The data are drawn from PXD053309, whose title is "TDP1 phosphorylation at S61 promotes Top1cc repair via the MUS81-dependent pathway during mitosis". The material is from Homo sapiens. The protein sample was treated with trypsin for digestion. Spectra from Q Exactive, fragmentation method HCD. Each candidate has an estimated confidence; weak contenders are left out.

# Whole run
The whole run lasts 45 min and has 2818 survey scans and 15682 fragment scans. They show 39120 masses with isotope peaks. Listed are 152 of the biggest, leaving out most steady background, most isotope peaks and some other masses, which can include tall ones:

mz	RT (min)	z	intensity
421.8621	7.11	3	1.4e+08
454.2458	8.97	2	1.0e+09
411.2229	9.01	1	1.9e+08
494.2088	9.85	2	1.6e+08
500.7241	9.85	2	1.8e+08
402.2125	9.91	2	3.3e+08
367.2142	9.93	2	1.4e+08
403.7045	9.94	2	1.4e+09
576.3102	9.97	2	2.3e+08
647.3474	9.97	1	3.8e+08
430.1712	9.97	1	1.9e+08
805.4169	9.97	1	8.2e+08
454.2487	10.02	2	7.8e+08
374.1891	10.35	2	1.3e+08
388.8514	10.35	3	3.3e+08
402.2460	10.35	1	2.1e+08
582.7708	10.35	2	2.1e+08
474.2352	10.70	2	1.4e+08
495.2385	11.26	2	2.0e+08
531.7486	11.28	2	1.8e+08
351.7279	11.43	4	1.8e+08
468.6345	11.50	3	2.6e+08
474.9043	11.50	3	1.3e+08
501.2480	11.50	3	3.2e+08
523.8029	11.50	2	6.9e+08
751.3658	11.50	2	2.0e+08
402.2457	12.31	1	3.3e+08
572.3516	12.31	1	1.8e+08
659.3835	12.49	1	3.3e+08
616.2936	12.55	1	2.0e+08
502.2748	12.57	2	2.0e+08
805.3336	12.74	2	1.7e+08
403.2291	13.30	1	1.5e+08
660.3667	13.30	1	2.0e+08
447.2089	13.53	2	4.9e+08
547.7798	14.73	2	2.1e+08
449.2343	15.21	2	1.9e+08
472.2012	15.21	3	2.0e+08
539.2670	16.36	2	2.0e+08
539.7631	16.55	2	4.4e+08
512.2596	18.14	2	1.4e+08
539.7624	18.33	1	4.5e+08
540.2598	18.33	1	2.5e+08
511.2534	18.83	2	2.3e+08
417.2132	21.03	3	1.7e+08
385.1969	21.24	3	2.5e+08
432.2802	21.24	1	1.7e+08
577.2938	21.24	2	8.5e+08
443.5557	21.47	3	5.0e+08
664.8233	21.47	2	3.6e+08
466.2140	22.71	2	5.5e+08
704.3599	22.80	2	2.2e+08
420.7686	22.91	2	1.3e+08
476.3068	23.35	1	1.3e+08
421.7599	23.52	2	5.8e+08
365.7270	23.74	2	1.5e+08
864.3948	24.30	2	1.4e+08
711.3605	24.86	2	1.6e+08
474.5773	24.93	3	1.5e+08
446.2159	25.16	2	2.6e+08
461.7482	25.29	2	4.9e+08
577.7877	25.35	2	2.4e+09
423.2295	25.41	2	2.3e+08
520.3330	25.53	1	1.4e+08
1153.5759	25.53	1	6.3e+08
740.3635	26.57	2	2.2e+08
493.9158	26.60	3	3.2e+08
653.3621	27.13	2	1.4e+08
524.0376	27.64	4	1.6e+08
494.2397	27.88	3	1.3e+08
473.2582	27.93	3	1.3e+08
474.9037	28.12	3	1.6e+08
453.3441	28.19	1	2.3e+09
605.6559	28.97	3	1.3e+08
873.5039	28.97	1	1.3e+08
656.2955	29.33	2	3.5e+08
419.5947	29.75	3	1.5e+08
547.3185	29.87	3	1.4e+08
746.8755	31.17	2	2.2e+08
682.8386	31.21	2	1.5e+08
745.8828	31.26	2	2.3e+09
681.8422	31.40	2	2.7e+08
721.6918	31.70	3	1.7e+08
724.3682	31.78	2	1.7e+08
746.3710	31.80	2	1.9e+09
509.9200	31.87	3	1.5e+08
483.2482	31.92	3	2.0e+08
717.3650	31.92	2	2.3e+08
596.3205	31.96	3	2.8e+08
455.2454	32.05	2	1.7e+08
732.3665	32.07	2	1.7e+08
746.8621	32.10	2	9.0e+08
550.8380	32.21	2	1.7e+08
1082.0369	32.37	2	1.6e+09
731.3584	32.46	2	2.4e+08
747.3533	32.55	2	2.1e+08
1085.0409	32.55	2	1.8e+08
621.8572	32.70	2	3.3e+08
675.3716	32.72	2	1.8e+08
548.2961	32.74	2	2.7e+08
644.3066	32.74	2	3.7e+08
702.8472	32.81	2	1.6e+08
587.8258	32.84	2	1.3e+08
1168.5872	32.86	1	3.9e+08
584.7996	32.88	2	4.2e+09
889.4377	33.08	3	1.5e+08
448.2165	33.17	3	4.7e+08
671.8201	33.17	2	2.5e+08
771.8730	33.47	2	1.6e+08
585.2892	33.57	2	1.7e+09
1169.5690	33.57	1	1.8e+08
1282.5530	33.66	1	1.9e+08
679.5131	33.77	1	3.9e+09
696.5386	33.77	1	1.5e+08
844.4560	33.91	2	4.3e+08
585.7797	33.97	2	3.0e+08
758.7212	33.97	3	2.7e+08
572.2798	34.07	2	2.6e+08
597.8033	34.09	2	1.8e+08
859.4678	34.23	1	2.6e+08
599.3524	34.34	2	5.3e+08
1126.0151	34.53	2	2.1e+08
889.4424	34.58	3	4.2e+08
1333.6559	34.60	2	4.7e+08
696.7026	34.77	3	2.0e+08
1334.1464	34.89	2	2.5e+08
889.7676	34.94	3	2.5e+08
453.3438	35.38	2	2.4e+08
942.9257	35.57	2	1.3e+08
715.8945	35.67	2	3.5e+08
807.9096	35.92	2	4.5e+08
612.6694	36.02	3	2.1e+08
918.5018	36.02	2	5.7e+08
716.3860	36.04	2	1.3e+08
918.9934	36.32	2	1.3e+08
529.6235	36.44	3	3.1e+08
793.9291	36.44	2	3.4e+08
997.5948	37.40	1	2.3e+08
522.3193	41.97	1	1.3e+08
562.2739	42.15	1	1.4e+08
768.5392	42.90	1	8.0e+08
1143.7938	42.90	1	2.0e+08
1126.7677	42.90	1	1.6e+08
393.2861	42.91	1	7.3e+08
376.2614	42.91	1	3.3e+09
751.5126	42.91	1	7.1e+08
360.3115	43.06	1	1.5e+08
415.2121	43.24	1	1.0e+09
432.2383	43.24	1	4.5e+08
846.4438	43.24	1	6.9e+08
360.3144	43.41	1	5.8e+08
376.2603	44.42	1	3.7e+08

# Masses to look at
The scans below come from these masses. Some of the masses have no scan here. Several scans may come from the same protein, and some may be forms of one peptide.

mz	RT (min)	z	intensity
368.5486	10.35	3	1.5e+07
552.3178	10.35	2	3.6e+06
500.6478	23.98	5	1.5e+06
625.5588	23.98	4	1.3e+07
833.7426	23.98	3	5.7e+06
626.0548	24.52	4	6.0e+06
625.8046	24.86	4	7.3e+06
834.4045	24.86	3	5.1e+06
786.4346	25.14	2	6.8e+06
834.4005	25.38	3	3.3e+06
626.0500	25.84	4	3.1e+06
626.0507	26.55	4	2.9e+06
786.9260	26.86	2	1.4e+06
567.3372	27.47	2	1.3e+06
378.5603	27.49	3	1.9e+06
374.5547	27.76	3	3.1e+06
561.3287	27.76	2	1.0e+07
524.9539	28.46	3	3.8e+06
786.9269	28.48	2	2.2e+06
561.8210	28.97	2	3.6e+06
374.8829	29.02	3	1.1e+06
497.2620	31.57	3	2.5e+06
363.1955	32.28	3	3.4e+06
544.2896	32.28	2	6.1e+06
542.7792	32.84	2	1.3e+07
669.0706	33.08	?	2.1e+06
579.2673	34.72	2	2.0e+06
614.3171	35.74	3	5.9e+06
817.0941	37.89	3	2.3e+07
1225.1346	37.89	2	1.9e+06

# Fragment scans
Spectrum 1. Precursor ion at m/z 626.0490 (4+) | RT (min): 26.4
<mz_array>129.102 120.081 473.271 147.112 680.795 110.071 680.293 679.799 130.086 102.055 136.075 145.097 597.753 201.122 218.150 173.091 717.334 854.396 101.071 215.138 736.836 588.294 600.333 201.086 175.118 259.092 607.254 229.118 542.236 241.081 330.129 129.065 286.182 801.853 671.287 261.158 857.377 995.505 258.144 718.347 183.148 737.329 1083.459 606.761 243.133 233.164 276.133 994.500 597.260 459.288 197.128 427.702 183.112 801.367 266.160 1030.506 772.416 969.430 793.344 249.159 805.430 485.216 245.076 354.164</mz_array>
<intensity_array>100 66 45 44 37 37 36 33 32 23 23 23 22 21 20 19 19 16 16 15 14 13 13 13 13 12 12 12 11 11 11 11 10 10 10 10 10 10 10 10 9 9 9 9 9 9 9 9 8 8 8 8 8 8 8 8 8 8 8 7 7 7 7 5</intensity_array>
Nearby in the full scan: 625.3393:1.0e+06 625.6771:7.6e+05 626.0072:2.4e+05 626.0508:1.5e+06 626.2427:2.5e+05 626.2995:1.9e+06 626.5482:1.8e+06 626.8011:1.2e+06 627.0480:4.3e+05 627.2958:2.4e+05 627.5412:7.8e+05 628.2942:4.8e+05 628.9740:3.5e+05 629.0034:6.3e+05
Peptide matches:
1. KKDQ[+0.9840]VTAQEIFQ[+0.9840]DNHEDGPTAK [more likely than not]
2. KKDQ[+0.9840]VTAQEIFQDN[+0.9840]HEDGPTAK [less likely]
The site of the modification is ambiguous.
Labelled peaks, taking the likeliest candidate: 101.071 imm Q, 102.055 imm E, 110.071 imm H, 120.081 imm F, 129.102 b2++, 130.086 y1-NH3, 145.097 int. TA-CO, 147.112 y1, 173.091 int. TA, 201.122 y2-NH3, 215.138 int. EI-CO, 218.150 y2, 229.118 int. Q[+0.9840]V, 233.164 int. IF-CO, 243.133 int. EI, 245.076 int. DQ[+0.9840], 258.144 b7+++, 261.158 int. IF, 427.702 y8++, 473.271 y5, 542.236 y10++, 588.294 y6, 597.753 y11-H2O++, 600.333 b5, 606.761 y11++, 671.287 y12-H2O++, 680.293 y12++, 680.795 y12++ M+1, 717.334 y7, 736.836 y13++, 772.416 b7, 854.396 y8, 1083.459 y10

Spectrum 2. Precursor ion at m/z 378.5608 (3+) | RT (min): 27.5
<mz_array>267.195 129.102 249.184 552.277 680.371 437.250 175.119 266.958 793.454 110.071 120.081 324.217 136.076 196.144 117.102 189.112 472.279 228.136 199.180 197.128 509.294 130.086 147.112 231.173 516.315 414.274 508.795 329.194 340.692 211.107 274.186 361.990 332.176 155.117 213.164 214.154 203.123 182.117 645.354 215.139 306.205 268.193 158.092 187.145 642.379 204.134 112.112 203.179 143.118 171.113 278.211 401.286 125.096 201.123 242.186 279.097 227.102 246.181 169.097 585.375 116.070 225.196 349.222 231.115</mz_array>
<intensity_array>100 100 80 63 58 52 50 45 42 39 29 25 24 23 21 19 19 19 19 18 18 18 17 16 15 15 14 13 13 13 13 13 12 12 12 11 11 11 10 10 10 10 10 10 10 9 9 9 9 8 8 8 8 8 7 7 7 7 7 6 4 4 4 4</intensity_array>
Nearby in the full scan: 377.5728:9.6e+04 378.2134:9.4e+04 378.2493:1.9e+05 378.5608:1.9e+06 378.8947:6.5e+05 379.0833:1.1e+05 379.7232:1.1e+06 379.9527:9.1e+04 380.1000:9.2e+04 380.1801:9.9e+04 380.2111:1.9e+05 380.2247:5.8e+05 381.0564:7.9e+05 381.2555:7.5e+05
Peptide matches:
1. VQILKDYVR [almost certain]
Labelled peaks: 136.076 imm Y, 158.092 y1-NH3, 175.119 y1, 211.107 b2-NH3, 228.136 b2, 274.186 y2, 332.176 y5-NH3++, 340.692 y5++, 437.250 y3, 508.795 y8-H2O++, 509.294 y8-NH3++, 552.277 y4, 680.371 y5, 793.454 y6

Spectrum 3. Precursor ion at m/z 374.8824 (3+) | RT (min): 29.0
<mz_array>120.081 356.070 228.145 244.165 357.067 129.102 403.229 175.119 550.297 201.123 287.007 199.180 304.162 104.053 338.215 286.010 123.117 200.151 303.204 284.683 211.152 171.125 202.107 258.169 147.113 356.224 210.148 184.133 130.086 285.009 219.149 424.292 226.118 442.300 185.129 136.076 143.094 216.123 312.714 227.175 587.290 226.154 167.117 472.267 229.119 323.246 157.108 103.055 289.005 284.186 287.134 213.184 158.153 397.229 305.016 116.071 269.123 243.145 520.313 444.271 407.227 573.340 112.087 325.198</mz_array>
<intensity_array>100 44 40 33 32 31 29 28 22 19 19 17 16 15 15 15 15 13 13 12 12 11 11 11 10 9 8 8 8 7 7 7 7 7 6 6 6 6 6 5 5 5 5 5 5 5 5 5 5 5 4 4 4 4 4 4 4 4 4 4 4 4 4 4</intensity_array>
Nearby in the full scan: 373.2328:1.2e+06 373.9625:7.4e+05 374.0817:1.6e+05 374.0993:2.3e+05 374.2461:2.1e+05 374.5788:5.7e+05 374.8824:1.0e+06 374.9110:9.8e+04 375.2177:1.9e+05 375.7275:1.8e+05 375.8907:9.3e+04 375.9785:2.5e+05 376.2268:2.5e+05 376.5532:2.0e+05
Peptide matches:
1. KVITMFVQ[+0.9840]R [almost certain]
Labelled peaks: 104.053 imm M, 112.087 imm R-NH3, 120.081 imm F, 157.108 y1-H2O, 175.119 y1, 287.134 y2-NH3, 304.162 y2, 323.246 b3-H2O, 403.229 y3, 424.292 b4-H2O, 442.300 b4, 550.297 y4, 573.340 b5

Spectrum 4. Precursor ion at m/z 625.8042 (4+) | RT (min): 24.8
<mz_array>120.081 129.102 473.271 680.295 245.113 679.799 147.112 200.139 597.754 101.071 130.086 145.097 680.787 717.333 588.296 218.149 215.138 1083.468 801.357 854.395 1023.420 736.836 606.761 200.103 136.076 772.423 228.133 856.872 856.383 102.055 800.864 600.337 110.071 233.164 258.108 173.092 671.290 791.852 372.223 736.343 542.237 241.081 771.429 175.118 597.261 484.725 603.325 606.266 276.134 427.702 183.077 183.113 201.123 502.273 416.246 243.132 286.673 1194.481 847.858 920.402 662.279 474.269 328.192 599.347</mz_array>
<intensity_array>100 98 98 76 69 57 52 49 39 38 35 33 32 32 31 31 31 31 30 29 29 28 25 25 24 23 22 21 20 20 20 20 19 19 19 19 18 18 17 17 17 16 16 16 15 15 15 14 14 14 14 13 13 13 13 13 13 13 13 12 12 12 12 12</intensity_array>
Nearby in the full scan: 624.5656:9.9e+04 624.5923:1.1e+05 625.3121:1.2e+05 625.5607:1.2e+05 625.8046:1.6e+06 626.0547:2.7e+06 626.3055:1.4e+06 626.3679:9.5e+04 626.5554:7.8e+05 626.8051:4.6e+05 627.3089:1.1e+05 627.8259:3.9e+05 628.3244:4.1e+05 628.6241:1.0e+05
Peptide matches:
1. KKDQVTAQ[+0.9840]EIFQDNHEDGPTAK [less likely]
2. KKDQVTAQEIFQDNHEDGPTAK at M+1 [less likely]
3. KKDQVTAQEIFQ[+0.9840]DNHEDGPTAK [less likely]
4. KKDQ[+0.9840]VTAQEIFQDNHEDGPTAK [less likely]
Labelled peaks, taking the likeliest candidate: 101.071 imm Q, 102.055 imm E, 110.071 imm H, 120.081 imm F, 129.102 b2++, 130.086 y1-NH3, 145.097 int. TA-CO, 147.112 y1, 173.092 int. TA, 200.139 y2-H2O, 201.123 y2-NH3, 215.138 int. EI-CO, 218.149 y2, 228.133 y5-H2O++, 243.132 int. EI, 276.134 int. FQ, 372.223 b3, 416.246 y4, 427.702 y8++, 473.271 y5, 484.725 y9++, 542.237 y10++, 588.296 y6, 597.261 y11-H2O++, 597.754 y11-NH3++, 599.347 b5, 606.266 y11++, 671.290 y12-NH3++, 679.799 y12++, 680.295 y12++ M+1, 717.333 y7, 736.343 y13++, 771.429 b7, 791.852 y14-H2O++, 800.864 y14++, 854.395 y8, 856.383 y15-H2O++, 856.872 y15-NH3++, 1083.468 y10

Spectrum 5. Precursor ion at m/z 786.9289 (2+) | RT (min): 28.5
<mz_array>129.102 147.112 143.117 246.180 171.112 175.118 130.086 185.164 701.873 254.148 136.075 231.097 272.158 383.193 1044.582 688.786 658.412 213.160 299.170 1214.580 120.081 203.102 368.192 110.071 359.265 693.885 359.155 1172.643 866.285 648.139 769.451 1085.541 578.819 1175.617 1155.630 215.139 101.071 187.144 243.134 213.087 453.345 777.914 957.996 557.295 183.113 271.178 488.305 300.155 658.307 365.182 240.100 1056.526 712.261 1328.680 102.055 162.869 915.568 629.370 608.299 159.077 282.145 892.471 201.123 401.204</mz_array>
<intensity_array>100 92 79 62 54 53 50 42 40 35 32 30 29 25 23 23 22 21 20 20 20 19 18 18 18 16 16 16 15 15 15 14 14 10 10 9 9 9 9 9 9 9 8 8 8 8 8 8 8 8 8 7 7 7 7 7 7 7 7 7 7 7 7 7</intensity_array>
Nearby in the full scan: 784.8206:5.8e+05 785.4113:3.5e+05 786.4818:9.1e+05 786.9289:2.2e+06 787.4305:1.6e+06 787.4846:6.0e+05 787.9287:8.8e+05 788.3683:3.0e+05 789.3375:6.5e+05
Peptide matches:
1. GITEQQ[+0.9840]KEGLEIVK [almost certain]
Labelled peaks: 101.071 imm Q, 102.055 imm E, 129.102 y1-H2O, 130.086 y1-NH3, 143.117 a2, 147.112 y1, 171.112 b2, 185.164 int. IV-CO, 187.144 int. IT-CO, 203.102 int. TE-CO, 213.087 int. TE-H2O, 213.160 int. IV, 215.139 int. IT, 231.097 int. TE, 243.134 int. LE, 246.180 y2, 254.148 b3-H2O, 272.158 b3, 282.145 int. EGL-H2O, 300.155 int. EGL, 359.155 int. TEQ, 359.265 y3, 383.193 b4-H2O, 401.204 b4, 488.305 y4, 658.307 b6, 658.412 y6, 701.873 y12++, 769.451 y7-H2O, 777.914 precursor-H2O++, 1044.582 y9, 1085.541 b10, 1155.630 y10-NH3, 1172.643 y10, 1214.580 b11

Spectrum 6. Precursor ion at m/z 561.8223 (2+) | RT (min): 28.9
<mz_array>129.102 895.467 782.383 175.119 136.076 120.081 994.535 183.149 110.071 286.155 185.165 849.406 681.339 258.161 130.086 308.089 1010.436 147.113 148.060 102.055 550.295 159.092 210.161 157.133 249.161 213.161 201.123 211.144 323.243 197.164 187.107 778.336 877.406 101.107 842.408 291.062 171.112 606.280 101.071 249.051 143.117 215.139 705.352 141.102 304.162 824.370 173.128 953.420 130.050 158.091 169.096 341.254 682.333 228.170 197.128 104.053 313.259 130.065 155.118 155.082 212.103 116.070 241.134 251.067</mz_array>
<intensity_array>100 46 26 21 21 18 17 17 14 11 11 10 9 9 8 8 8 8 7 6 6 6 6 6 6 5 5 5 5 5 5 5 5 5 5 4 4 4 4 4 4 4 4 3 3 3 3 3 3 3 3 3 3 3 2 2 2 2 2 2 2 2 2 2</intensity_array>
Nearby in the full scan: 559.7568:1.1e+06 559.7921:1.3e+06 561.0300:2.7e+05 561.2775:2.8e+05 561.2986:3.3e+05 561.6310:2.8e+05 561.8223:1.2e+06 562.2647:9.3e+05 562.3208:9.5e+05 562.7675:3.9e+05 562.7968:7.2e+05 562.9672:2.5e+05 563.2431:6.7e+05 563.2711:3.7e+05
Same neutral mass as scan 3, at another charge and at about the same time. Shared peaks include that scan's y1, y2 and y4.
Peptide matches:
1. KVITMFVQ[+0.9840]R [almost certain]
Labelled peaks: 101.107 a1, 104.053 imm M, 120.081 imm F, 158.091 y1-NH3, 175.119 y1, 210.161 b2-H2O, 211.144 b2-NH3, 228.170 b2, 304.162 y2, 313.259 a3, 323.243 b3-H2O, 341.254 b3, 550.295 y4, 681.339 y5, 782.383 y6, 895.467 y7, 994.535 y8

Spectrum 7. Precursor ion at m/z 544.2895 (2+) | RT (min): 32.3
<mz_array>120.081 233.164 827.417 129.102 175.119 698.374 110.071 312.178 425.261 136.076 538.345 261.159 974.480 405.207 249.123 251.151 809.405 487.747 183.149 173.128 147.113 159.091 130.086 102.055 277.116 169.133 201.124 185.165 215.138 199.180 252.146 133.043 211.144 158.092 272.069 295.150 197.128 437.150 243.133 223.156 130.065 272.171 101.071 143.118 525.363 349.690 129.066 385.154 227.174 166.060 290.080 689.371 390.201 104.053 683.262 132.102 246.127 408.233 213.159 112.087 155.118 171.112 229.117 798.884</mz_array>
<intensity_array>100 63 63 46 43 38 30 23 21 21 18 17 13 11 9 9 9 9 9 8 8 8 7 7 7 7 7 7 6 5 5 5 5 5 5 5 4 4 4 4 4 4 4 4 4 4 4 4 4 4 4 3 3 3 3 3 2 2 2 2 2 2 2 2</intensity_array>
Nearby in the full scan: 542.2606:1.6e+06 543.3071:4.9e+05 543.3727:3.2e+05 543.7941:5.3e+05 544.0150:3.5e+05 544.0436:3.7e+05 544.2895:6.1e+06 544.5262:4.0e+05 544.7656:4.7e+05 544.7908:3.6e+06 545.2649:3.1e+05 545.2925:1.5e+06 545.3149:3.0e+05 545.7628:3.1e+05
Peptide matches:
1. LFQ[+0.9840]C[+57.0215]LLHR [almost certain]
Labelled peaks: 110.071 imm H, 112.087 imm R-NH3, 120.081 imm F, 133.043 imm C(cam), 158.092 y1-NH3, 175.119 y1, 199.180 int. LL-CO, 223.156 int. LH-CO, 227.174 int. LL, 233.164 a2, 249.123 int. FQ[+0.9840]-CO, 251.151 int. LH, 261.159 b2, 277.116 int. FQ[+0.9840], 290.080 int. Q[+0.9840]C[+57.0215], 295.150 y2-NH3, 312.178 y2, 349.690 y5++, 390.201 b3, 408.233 y3-NH3, 425.261 y3, 437.150 int. FQ[+0.9840]C[+57.0215], 487.747 y7++, 538.345 y4, 698.374 y5, 827.417 y6, 974.480 y7

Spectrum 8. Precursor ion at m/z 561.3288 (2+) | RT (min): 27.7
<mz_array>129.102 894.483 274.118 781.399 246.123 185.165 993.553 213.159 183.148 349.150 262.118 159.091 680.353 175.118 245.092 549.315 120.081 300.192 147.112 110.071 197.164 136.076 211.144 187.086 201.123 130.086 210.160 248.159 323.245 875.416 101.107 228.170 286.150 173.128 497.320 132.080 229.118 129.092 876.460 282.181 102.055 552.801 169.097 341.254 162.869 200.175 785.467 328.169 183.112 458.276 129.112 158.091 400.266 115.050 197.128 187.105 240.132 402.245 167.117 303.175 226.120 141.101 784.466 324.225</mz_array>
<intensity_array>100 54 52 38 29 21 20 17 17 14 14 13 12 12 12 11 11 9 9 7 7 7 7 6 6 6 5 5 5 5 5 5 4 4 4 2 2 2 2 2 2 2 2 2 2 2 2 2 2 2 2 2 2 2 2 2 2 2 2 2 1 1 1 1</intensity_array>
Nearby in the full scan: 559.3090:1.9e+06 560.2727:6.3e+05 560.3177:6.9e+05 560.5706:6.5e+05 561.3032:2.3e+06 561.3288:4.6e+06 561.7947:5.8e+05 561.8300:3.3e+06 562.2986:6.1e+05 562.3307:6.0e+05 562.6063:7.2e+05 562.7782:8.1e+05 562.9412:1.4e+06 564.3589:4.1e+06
Against scan 3, the neutral mass is about 0.98 Da lighter. The peaks in common include that scan's y1. Moved by the same mass: that scan's y2 to 303.175, y3 to 402.245, y4 to 549.315.
Peptide matches:
1. KVITMFVQR [almost certain]
Labelled peaks: 101.107 a1, 120.081 imm F, 129.112 imm R, 158.091 y1-NH3, 175.118 y1, 200.175 a2, 210.160 b2-H2O, 211.144 b2-NH3, 228.170 b2, 286.150 y2-NH3, 303.175 y2, 323.245 b3-H2O, 324.225 b3-NH3, 341.254 b3, 402.245 y3, 549.315 y4, 680.353 y5, 781.399 y6, 894.483 y7, 993.553 y8

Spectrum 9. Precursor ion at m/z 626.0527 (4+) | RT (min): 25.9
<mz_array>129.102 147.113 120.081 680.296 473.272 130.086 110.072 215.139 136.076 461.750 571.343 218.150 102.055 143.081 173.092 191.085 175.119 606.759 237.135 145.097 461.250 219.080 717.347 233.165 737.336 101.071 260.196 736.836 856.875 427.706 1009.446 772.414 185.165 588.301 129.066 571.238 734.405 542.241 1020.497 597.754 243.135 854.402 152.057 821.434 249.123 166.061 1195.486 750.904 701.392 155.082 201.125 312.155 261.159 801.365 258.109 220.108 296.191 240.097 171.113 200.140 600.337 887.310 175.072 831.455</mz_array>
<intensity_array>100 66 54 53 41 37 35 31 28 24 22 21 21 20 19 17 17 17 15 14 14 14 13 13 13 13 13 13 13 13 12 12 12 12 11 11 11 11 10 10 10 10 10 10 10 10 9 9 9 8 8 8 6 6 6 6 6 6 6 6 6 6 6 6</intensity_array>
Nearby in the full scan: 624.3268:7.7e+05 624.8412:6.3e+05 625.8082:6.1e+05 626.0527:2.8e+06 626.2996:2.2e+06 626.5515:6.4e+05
Peptide matches:
1. KKDQ[+0.9840]VTAQEIFQ[+0.9840]DNHEDGPTAK [more likely than not]
2. KKDQ[+0.9840]VTAQEIFQDN[+0.9840]HEDGPTAK [less likely]
3. KKDQVTAQEIFQ[+0.9840]DNHEDGPTAK at M+1 [less likely]
Labelled peaks, taking the likeliest candidate: 101.071 imm Q, 102.055 imm E, 110.072 imm H, 120.081 imm F, 129.102 b2++, 130.086 y1-NH3, 145.097 int. TA-CO, 147.113 y1, 155.082 int. GP, 173.092 int. TA, 200.140 y2-H2O, 201.125 y2-NH3, 215.139 int. EI-CO, 218.150 y2, 233.165 int. IF-CO, 237.135 y5++, 240.097 int. QE-H2O, 243.135 int. EI, 258.109 int. QE, 261.159 int. IF, 427.706 y8++, 473.272 y5, 542.241 y10++, 588.301 y6, 597.754 y11-H2O++, 600.337 b5, 606.759 y11++, 680.296 y12++, 701.392 b6, 717.347 y7, 736.836 y13++, 737.336 y13++ M+1, 772.414 b7, 801.365 y14++, 854.402 y8, 856.875 y15-NH3++, 1195.486 y11-NH3

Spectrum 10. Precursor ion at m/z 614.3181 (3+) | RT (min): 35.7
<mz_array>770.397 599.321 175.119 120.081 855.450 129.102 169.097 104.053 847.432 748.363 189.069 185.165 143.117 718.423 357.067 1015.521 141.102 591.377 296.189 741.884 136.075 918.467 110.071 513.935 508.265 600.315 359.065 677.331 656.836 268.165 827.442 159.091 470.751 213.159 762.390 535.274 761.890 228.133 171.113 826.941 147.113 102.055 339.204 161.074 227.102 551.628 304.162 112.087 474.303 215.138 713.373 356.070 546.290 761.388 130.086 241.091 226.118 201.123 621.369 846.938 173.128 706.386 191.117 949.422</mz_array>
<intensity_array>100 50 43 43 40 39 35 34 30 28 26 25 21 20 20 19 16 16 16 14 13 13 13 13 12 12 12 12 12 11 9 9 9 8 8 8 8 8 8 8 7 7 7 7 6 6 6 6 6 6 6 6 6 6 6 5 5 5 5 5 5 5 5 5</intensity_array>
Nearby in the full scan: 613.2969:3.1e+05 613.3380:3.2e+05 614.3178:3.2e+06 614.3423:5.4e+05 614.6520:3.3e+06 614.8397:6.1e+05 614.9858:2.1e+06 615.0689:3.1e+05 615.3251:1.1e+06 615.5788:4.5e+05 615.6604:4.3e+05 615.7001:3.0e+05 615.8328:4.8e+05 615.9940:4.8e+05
Peptide matches:
1. MGIGGLDKEFSDIFRR [almost certain]
Labelled peaks: 102.055 imm E, 104.053 imm M, 112.087 imm R-NH3, 120.081 imm F, 143.117 int. GI-CO, 161.074 a2, 171.113 int. GI, 175.119 y1, 189.069 b2, 228.133 int. GIG, 296.189 y4++, 470.751 y7++, 513.935 y13+++, 535.274 y8++, 551.628 y14+++, 591.377 y4, 599.321 y9++, 656.836 y10++, 713.373 y11++, 741.884 y12++, 761.388 y13-H2O++, 761.890 y13-NH3++, 762.390 y13-NH3++ M+1, 770.397 y13++, 826.941 y14++, 827.442 y14++ M+1, 846.938 y15-NH3++, 855.450 y15++

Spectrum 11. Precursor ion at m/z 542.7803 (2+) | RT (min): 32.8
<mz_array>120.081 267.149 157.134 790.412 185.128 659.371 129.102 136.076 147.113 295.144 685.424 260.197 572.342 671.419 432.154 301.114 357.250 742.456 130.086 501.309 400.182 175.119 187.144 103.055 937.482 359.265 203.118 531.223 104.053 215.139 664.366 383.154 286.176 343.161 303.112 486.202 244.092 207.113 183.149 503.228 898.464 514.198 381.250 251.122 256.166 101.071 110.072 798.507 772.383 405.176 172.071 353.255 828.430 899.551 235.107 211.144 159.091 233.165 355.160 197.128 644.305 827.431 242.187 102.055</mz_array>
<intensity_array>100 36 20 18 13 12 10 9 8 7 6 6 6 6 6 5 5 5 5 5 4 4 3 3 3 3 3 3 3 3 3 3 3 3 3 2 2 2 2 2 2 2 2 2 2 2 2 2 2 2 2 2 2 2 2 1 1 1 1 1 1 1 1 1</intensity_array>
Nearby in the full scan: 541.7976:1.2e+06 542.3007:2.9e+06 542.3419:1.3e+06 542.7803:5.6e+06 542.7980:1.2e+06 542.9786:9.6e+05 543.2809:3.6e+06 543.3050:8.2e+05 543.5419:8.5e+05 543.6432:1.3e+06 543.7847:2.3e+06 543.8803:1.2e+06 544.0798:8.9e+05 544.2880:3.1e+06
Peptide matches:
1. FFMGNQ[+0.9840]VLK [more likely than not]
2. FFMGN[+0.9840]QVLK [less likely]
The site of the modification is ambiguous.
Labelled peaks, taking the likeliest candidate: 104.053 imm M, 120.081 imm F, 129.102 y1-H2O, 130.086 y1-NH3, 147.113 y1, 172.071 int. GN, 242.187 y2-H2O, 244.092 int. NQ[+0.9840], 260.197 y2, 267.149 a2, 295.144 b2, 301.114 int. GNQ[+0.9840], 303.112 int. MGN, 343.161 int. NQ[+0.9840]V, 359.265 y3, 400.182 int. GNQ[+0.9840]V, 432.154 int. MGNQ[+0.9840], 659.371 y6, 790.412 y7, 937.482 y8

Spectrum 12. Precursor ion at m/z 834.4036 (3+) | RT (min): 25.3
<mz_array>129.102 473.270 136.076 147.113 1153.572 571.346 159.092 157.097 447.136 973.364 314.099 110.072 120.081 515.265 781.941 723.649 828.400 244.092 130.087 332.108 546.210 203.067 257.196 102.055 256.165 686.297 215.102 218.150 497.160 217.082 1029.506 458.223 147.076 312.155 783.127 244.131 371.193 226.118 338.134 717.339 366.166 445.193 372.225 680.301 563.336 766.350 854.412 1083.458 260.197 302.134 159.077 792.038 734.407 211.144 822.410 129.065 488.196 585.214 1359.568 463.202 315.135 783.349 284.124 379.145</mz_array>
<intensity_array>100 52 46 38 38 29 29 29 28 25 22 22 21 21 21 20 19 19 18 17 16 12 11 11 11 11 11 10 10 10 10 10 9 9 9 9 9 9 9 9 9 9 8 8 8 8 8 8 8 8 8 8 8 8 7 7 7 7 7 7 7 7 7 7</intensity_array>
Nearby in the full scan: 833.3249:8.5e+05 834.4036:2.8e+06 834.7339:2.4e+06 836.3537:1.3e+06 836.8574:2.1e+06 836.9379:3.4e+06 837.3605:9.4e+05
Peptide matches:
1. KKDQ[+0.9840]VTAQEIFQDNHEDGPTAK at M+1 [less likely]
2. KKDQVTAQEIFQ[+0.9840]DNHEDGPTAK at M+1 [less likely]
3. KKDQVTAQ[+0.9840]EIFQ[+0.9840]DNHEDGPTAK [less likely]
4. KKDQ[+0.9840]VTAQEIFQ[+0.9840]DNHEDGPTAK [less likely]
Labelled peaks, taking the likeliest candidate: 102.055 imm E, 110.072 imm H, 120.081 imm F, 129.102 b2++, 130.087 y1-NH3, 147.113 y1, 218.150 y2, 257.196 b2, 371.193 int. QEI, 372.225 b3, 445.193 int. DQ[+0.9840]VT, 473.270 y5, 515.265 b9++, 717.339 y7, 828.400 precursor-NH3+++, 854.412 y8, 1029.506 b9, 1083.458 y10

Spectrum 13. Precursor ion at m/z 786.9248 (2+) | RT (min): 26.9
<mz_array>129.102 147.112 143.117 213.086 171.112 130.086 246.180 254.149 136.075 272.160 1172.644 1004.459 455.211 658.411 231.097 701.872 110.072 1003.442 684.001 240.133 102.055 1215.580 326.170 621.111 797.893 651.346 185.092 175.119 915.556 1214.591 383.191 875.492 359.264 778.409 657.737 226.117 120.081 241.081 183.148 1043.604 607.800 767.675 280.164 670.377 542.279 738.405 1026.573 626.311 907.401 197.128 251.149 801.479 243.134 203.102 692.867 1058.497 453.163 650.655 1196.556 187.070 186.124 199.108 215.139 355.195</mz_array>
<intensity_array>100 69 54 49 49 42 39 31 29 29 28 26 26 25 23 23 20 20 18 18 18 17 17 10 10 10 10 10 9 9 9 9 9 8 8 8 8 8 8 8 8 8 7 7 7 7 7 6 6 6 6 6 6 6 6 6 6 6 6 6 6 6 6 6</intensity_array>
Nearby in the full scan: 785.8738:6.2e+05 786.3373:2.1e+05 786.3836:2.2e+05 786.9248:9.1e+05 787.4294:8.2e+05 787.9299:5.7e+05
The same precursor as scan 5, but 2 min earlier. A modification may sit on another residue here, which would move the fragments between the two sites. Recurring here: that scan's b3, b11, y1, y2, y3, y6, y10 and y12++.
Peptide matches:
1. GITEQ[+0.9840]QKEGLEIVK [highly likely]
Labelled peaks: 102.055 imm E, 129.102 y1-H2O, 130.086 y1-NH3, 143.117 a2, 147.112 y1, 171.112 b2, 187.070 int. EG, 197.128 int. IT-H2O, 203.102 int. TE-CO, 213.086 int. TE-H2O, 215.139 int. IT, 231.097 int. TE, 243.134 int. LE, 246.180 y2, 254.149 b3-H2O, 272.160 b3, 359.264 y3, 383.191 b4-H2O, 607.800 b11++, 651.346 y11++, 658.411 y6, 692.867 y12-H2O++, 701.872 y12++, 778.409 precursor-NH3++, 915.556 y8, 1026.573 y9-NH3, 1043.604 y9, 1172.644 y10, 1214.591 b11

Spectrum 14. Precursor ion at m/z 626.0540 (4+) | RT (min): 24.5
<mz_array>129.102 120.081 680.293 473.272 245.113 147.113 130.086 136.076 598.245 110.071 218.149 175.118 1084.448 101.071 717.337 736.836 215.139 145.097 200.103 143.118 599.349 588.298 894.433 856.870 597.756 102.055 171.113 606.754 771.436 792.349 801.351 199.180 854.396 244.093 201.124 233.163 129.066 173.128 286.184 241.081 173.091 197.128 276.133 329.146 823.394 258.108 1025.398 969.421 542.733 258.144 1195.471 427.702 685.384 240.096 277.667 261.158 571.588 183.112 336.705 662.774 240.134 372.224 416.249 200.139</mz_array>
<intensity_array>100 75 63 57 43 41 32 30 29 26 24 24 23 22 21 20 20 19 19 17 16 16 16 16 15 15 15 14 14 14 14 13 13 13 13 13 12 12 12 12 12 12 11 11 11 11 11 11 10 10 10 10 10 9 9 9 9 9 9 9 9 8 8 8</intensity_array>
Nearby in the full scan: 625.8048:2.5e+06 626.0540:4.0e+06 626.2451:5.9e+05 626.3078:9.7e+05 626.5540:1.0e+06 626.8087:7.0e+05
Peptide matches:
1. KKDQVTAQEIFQDN[+0.9840]HEDGPTAK at M+1 [highly likely]
Labelled peaks: 101.071 imm Q, 102.055 imm E, 110.071 imm H, 120.081 imm F, 129.102 b2++, 130.086 y1-NH3, 145.097 int. TA-CO, 147.113 y1, 173.091 int. TA, 200.103 int. AQ, 200.139 y2-H2O, 201.124 y2-NH3, 218.149 y2, 233.163 int. IF-CO, 240.096 int. QE-H2O, 244.093 int. DQ, 258.108 int. QE, 261.158 int. IF, 276.133 int. FQ, 329.146 int. AQE, 372.224 b3, 416.249 y4, 427.702 y8++, 473.272 y5, 542.733 y10++, 588.298 y6, 597.756 y11-H2O++, 598.245 y11-NH3++, 599.349 b5, 606.754 y11++, 680.293 y12++, 717.337 y7, 736.836 y13++, 771.436 b7, 792.349 y14-H2O++, 801.351 y14++, 854.396 y8, 856.870 y15-NH3++, 969.421 y9, 1084.448 y10, 1195.471 y11-NH3

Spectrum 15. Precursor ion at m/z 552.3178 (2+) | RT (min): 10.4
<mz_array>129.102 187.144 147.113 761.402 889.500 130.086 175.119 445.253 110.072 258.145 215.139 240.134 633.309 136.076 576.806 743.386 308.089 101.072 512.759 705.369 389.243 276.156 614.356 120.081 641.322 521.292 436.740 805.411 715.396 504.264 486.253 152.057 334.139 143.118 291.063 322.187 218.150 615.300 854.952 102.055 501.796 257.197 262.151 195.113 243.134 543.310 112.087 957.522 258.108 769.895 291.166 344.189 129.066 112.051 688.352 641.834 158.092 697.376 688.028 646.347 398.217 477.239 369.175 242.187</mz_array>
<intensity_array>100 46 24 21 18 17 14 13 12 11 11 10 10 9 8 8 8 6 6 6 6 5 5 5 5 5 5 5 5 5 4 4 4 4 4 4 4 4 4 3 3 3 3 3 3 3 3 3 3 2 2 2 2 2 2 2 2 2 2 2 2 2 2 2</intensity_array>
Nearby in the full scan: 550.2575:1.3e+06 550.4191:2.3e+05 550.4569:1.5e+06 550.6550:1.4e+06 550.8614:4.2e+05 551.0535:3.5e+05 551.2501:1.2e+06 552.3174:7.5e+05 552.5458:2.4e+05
Peptide matches:
1. TLKKEDIQ[+0.9840]K [almost certain]
Labelled peaks: 102.055 imm E, 129.102 y1-H2O, 130.086 y1-NH3, 147.113 y1, 187.144 a2, 215.139 b2, 242.187 int. LK, 243.134 int. IQ[+0.9840], 257.197 int. KK, 258.145 y2-H2O, 276.156 y2, 389.243 y3, 436.740 y7-NH3++, 445.253 y7++, 486.253 y4-H2O, 501.796 y8++, 504.264 y4, 543.310 precursor-H2O++, 615.300 y5-H2O, 633.309 y5, 715.396 b6, 743.386 y6-H2O, 761.402 y6, 889.500 y7, 957.522 b8

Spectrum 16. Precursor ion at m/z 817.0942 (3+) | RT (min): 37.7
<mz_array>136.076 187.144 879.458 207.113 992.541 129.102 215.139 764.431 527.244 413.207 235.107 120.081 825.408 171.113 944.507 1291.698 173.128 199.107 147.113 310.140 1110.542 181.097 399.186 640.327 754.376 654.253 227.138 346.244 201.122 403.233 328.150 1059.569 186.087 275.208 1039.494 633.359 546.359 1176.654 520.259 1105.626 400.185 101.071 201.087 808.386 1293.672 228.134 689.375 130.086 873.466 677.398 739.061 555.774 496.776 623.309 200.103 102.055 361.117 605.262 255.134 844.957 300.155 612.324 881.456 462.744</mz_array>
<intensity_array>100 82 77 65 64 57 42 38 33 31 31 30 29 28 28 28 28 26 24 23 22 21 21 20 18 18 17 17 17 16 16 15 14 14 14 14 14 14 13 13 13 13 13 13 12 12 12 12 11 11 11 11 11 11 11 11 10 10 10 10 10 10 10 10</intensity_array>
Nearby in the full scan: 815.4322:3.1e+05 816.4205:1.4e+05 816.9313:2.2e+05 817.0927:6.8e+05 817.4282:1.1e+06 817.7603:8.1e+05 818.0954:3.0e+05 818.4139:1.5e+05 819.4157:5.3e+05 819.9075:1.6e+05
Peptide matches:
1. YAPTEAQLNAVDALIDSMSLAKK [almost certain]
Labelled peaks: 101.071 imm Q, 102.055 imm E, 129.102 y1-H2O, 130.086 y1-NH3, 136.076 imm Y, 147.113 y1, 171.113 int. AV, 173.128 int. SL-CO, 181.097 int. PT-H2O, 186.087 int. NA, 199.107 int. PT, 200.103 int. AQ, 201.087 int. EA, 201.122 int. SL, 207.113 a2, 228.134 int. LN, 235.107 b2, 275.208 y2, 300.155 int. DAL, 310.140 int. PTE-H2O, 328.150 int. PTE, 346.244 y3, 399.186 int. APTE, 400.185 int. NAVD, 496.776 y9++, 527.244 int. PTEAQ, 546.359 y5, 640.327 int. PTEAQL, 677.398 y6, 739.061 y21+++, 764.431 y7, 844.957 y16++, 879.458 y8, 944.507 y18++, 992.541 y9, 1105.626 y10, 1176.654 y11, 1291.698 y12

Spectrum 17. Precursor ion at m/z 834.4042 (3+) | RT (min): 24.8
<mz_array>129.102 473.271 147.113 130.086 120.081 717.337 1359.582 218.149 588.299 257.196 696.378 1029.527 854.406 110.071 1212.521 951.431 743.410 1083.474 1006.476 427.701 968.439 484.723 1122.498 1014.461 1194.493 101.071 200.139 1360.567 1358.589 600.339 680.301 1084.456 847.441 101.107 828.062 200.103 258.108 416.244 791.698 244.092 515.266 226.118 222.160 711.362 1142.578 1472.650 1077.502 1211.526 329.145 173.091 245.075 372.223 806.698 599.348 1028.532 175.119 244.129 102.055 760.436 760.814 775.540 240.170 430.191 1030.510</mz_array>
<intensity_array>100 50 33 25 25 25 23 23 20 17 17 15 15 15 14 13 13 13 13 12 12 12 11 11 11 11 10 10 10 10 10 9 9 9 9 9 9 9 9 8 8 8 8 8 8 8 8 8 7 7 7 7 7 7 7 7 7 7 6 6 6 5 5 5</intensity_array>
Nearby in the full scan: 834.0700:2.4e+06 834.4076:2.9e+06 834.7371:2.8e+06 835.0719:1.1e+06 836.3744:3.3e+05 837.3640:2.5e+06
Peptide matches:
1. KKDQVTAQEIFQ[+0.9840]DNHEDGPTAK at M+1 [highly likely]
Labelled peaks: 101.071 imm Q, 101.107 a1, 102.055 imm E, 110.071 imm H, 120.081 imm F, 129.102 b2++, 130.086 y1-NH3, 147.113 y1, 173.091 int. TA, 200.103 int. AQ, 200.139 y2-H2O, 218.149 y2, 240.170 b2-NH3, 244.092 int. DQ, 244.129 int. KD, 245.075 int. Q[+0.9840]D, 257.196 b2, 258.108 int. QE, 329.145 int. AQE, 372.223 b3, 416.244 y4, 427.701 y8++, 430.191 int. TAQE, 473.271 y5, 484.723 y9++, 588.299 y6, 599.348 b5, 680.301 y12++, 717.337 y7, 828.062 precursor-H2O+++, 854.406 y8, 951.431 y17++, 968.439 y9, 1014.461 b17++, 1028.532 b9, 1029.527 b9 M+1, 1083.474 y10, 1122.498 y20++, 1194.493 y11-H2O, 1212.521 y11, 1359.582 y12, 1472.650 y13

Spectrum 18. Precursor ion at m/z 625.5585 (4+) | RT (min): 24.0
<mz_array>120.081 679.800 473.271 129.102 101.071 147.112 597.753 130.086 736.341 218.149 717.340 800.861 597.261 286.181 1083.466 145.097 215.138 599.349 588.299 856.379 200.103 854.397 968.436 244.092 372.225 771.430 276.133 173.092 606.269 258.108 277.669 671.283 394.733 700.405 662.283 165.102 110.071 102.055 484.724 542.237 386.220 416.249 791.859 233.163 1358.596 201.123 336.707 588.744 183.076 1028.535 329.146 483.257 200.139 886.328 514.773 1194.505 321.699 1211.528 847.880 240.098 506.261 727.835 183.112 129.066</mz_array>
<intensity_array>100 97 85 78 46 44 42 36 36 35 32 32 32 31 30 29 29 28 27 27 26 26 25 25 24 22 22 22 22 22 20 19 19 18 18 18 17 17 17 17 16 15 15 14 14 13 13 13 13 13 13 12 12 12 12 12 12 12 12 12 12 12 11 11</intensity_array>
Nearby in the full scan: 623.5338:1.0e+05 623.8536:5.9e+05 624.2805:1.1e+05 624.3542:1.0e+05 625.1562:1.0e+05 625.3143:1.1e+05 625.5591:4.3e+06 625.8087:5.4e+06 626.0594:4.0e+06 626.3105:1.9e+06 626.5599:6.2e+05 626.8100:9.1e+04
Peptide matches:
1. KKDQVTAQEIFQDNHEDGPTAK [almost certain]
Labelled peaks: 101.071 imm Q, 102.055 imm E, 110.071 imm H, 120.081 imm F, 129.102 b2++, 130.086 y1-NH3, 145.097 int. TA-CO, 147.112 y1, 173.092 int. TA, 200.103 int. AQ, 200.139 y2-H2O, 201.123 y2-NH3, 218.149 y2, 240.098 int. QE-H2O, 244.092 int. DQ, 258.108 int. QE, 276.133 int. FQ, 329.146 int. AQE, 372.225 b3, 386.220 b7++, 416.249 y4, 473.271 y5, 483.257 b4-NH3, 484.724 y9++, 506.261 b9-NH3++, 514.773 b9++, 542.237 y10++, 588.299 y6, 597.261 y11-H2O++, 597.753 y11-NH3++, 599.349 b5, 606.269 y11++, 671.283 y12-NH3++, 679.800 y12++, 700.405 b6, 717.340 y7, 727.835 y13-NH3++, 736.341 y13++, 771.430 b7, 791.859 y14-H2O++, 800.861 y14++, 854.397 y8, 856.379 y15-NH3++, 968.436 y9, 1028.535 b9, 1083.466 y10, 1194.505 y11-NH3, 1211.528 y11, 1358.596 y12

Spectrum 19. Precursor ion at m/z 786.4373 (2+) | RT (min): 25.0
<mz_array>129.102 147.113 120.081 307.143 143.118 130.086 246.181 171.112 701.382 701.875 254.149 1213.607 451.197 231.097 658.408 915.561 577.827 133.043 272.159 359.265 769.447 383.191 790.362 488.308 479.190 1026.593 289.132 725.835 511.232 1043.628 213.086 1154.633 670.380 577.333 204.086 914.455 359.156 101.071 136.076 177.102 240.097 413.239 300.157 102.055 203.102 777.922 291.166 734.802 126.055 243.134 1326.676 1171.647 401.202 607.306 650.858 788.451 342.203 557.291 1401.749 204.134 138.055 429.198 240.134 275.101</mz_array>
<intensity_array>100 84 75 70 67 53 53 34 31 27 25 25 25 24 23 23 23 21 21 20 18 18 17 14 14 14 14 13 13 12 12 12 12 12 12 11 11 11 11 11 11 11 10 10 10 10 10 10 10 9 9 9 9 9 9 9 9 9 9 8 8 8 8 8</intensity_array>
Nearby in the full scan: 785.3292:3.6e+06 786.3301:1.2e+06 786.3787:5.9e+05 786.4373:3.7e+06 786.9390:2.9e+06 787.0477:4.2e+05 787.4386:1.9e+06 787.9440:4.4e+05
Compared with scan 13, the neutral mass is about 0.97 Da lighter. Recurring here: scan 13's b2, b3, y1, y2, y3 and y6. Moved by the same mass, divided by the ion's charge: scan 13's b11 to 1213.607, b11++ to 607.306, y11++ to 650.858, y12++ to 701.382.
Peptide matches:
1. GITEQQKEGLEIVK [almost certain]
Labelled peaks: 101.071 imm Q, 102.055 imm E, 129.102 y1-H2O, 130.086 y1-NH3, 143.118 a2, 147.113 y1, 171.112 b2, 203.102 int. TE-CO, 213.086 int. TE-H2O, 231.097 int. TE, 243.134 int. LE, 246.181 y2, 254.149 b3-H2O, 272.159 b3, 300.157 int. EGL, 342.203 int. EIV, 359.156 int. TEQ, 359.265 y3, 383.191 b4-H2O, 401.202 b4, 413.239 int. GLEI, 429.198 int. EGLE, 488.308 y4, 577.333 y10-H2O++, 577.827 y10-NH3++, 607.306 b11++, 650.858 y11++, 658.408 y6, 701.382 y12++, 769.447 y7-H2O, 777.922 precursor-NH3++, 914.455 b8, 1154.633 y10-NH3, 1213.607 b11, 1326.676 b12, 1401.749 y12

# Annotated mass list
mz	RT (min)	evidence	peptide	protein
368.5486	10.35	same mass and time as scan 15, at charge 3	TLKKEDIQ[+0.9840]K	XRCC5
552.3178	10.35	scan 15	TLKKEDIQ[+0.9840]K	XRCC5
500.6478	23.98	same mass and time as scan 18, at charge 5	KKDQVTAQEIFQDNHEDGPTAK	XRCC5
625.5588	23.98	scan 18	KKDQVTAQEIFQDNHEDGPTAK	XRCC5
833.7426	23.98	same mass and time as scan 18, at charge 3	KKDQVTAQEIFQDNHEDGPTAK	XRCC5
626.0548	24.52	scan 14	KKDQVTAQEIFQDN[+0.9840]HEDGPTAK at M+1	XRCC5
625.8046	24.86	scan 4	KKDQVTAQ[+0.9840]EIFQDNHEDGPTAK (modification uncertain)	XRCC5
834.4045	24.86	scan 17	KKDQVTAQEIFQ[+0.9840]DNHEDGPTAK at M+1	XRCC5
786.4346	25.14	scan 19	GITEQQKEGLEIVK	XRCC5
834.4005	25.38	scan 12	KKDQ[+0.9840]VTAQEIFQDNHEDGPTAK at M+1 (only a guess)	XRCC5, if the peptide is right
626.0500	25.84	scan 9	KKDQ[+0.9840]VTAQEIFQ[+0.9840]DNHEDGPTAK (modification uncertain)	XRCC5
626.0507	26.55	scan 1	KKDQ[+0.9840]VTAQEIFQ[+0.9840]DNHEDGPTAK (site uncertain)	XRCC5
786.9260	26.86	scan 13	GITEQ[+0.9840]QKEGLEIVK	XRCC5
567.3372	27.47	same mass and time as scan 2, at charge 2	VQILKDYVR	ACLY
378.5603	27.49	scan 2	VQILKDYVR	ACLY
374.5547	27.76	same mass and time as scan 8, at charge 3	KVITMFVQR	XRCC5
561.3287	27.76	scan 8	KVITMFVQR	XRCC5
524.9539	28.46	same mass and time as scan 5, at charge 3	GITEQQ[+0.9840]KEGLEIVK	XRCC5
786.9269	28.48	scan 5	GITEQQ[+0.9840]KEGLEIVK	XRCC5
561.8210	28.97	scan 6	KVITMFVQ[+0.9840]R	XRCC5
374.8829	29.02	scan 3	KVITMFVQ[+0.9840]R	XRCC5
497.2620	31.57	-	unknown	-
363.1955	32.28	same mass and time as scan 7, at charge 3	LFQ[+0.9840]C[+57.0215]LLHR	XRCC5
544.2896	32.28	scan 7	LFQ[+0.9840]C[+57.0215]LLHR	XRCC5
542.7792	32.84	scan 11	FFMGNQ[+0.9840]VLK (site uncertain)	XRCC5
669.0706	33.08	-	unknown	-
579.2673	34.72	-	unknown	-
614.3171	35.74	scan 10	MGIGGLDKEFSDIFRR	NSF
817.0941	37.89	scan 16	YAPTEAQLNAVDALIDSMSLAKK	XRCC5
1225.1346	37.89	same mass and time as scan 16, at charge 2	YAPTEAQLNAVDALIDSMSLAKK	XRCC5

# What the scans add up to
- Scans 1, 3, 4, 5, 6, 7, 8, 9, 11, 13, 14, 15, 16, 17, 18 and 19: 7 peptides of X-ray repair cross-complementing protein 5 (XRCC5, P13010). These scans cover residues 36-44, 196-209, 283-291, 355-363, 444-466, 490-497 and 544-565 of its 732 residues. Scan 12 may belong here too.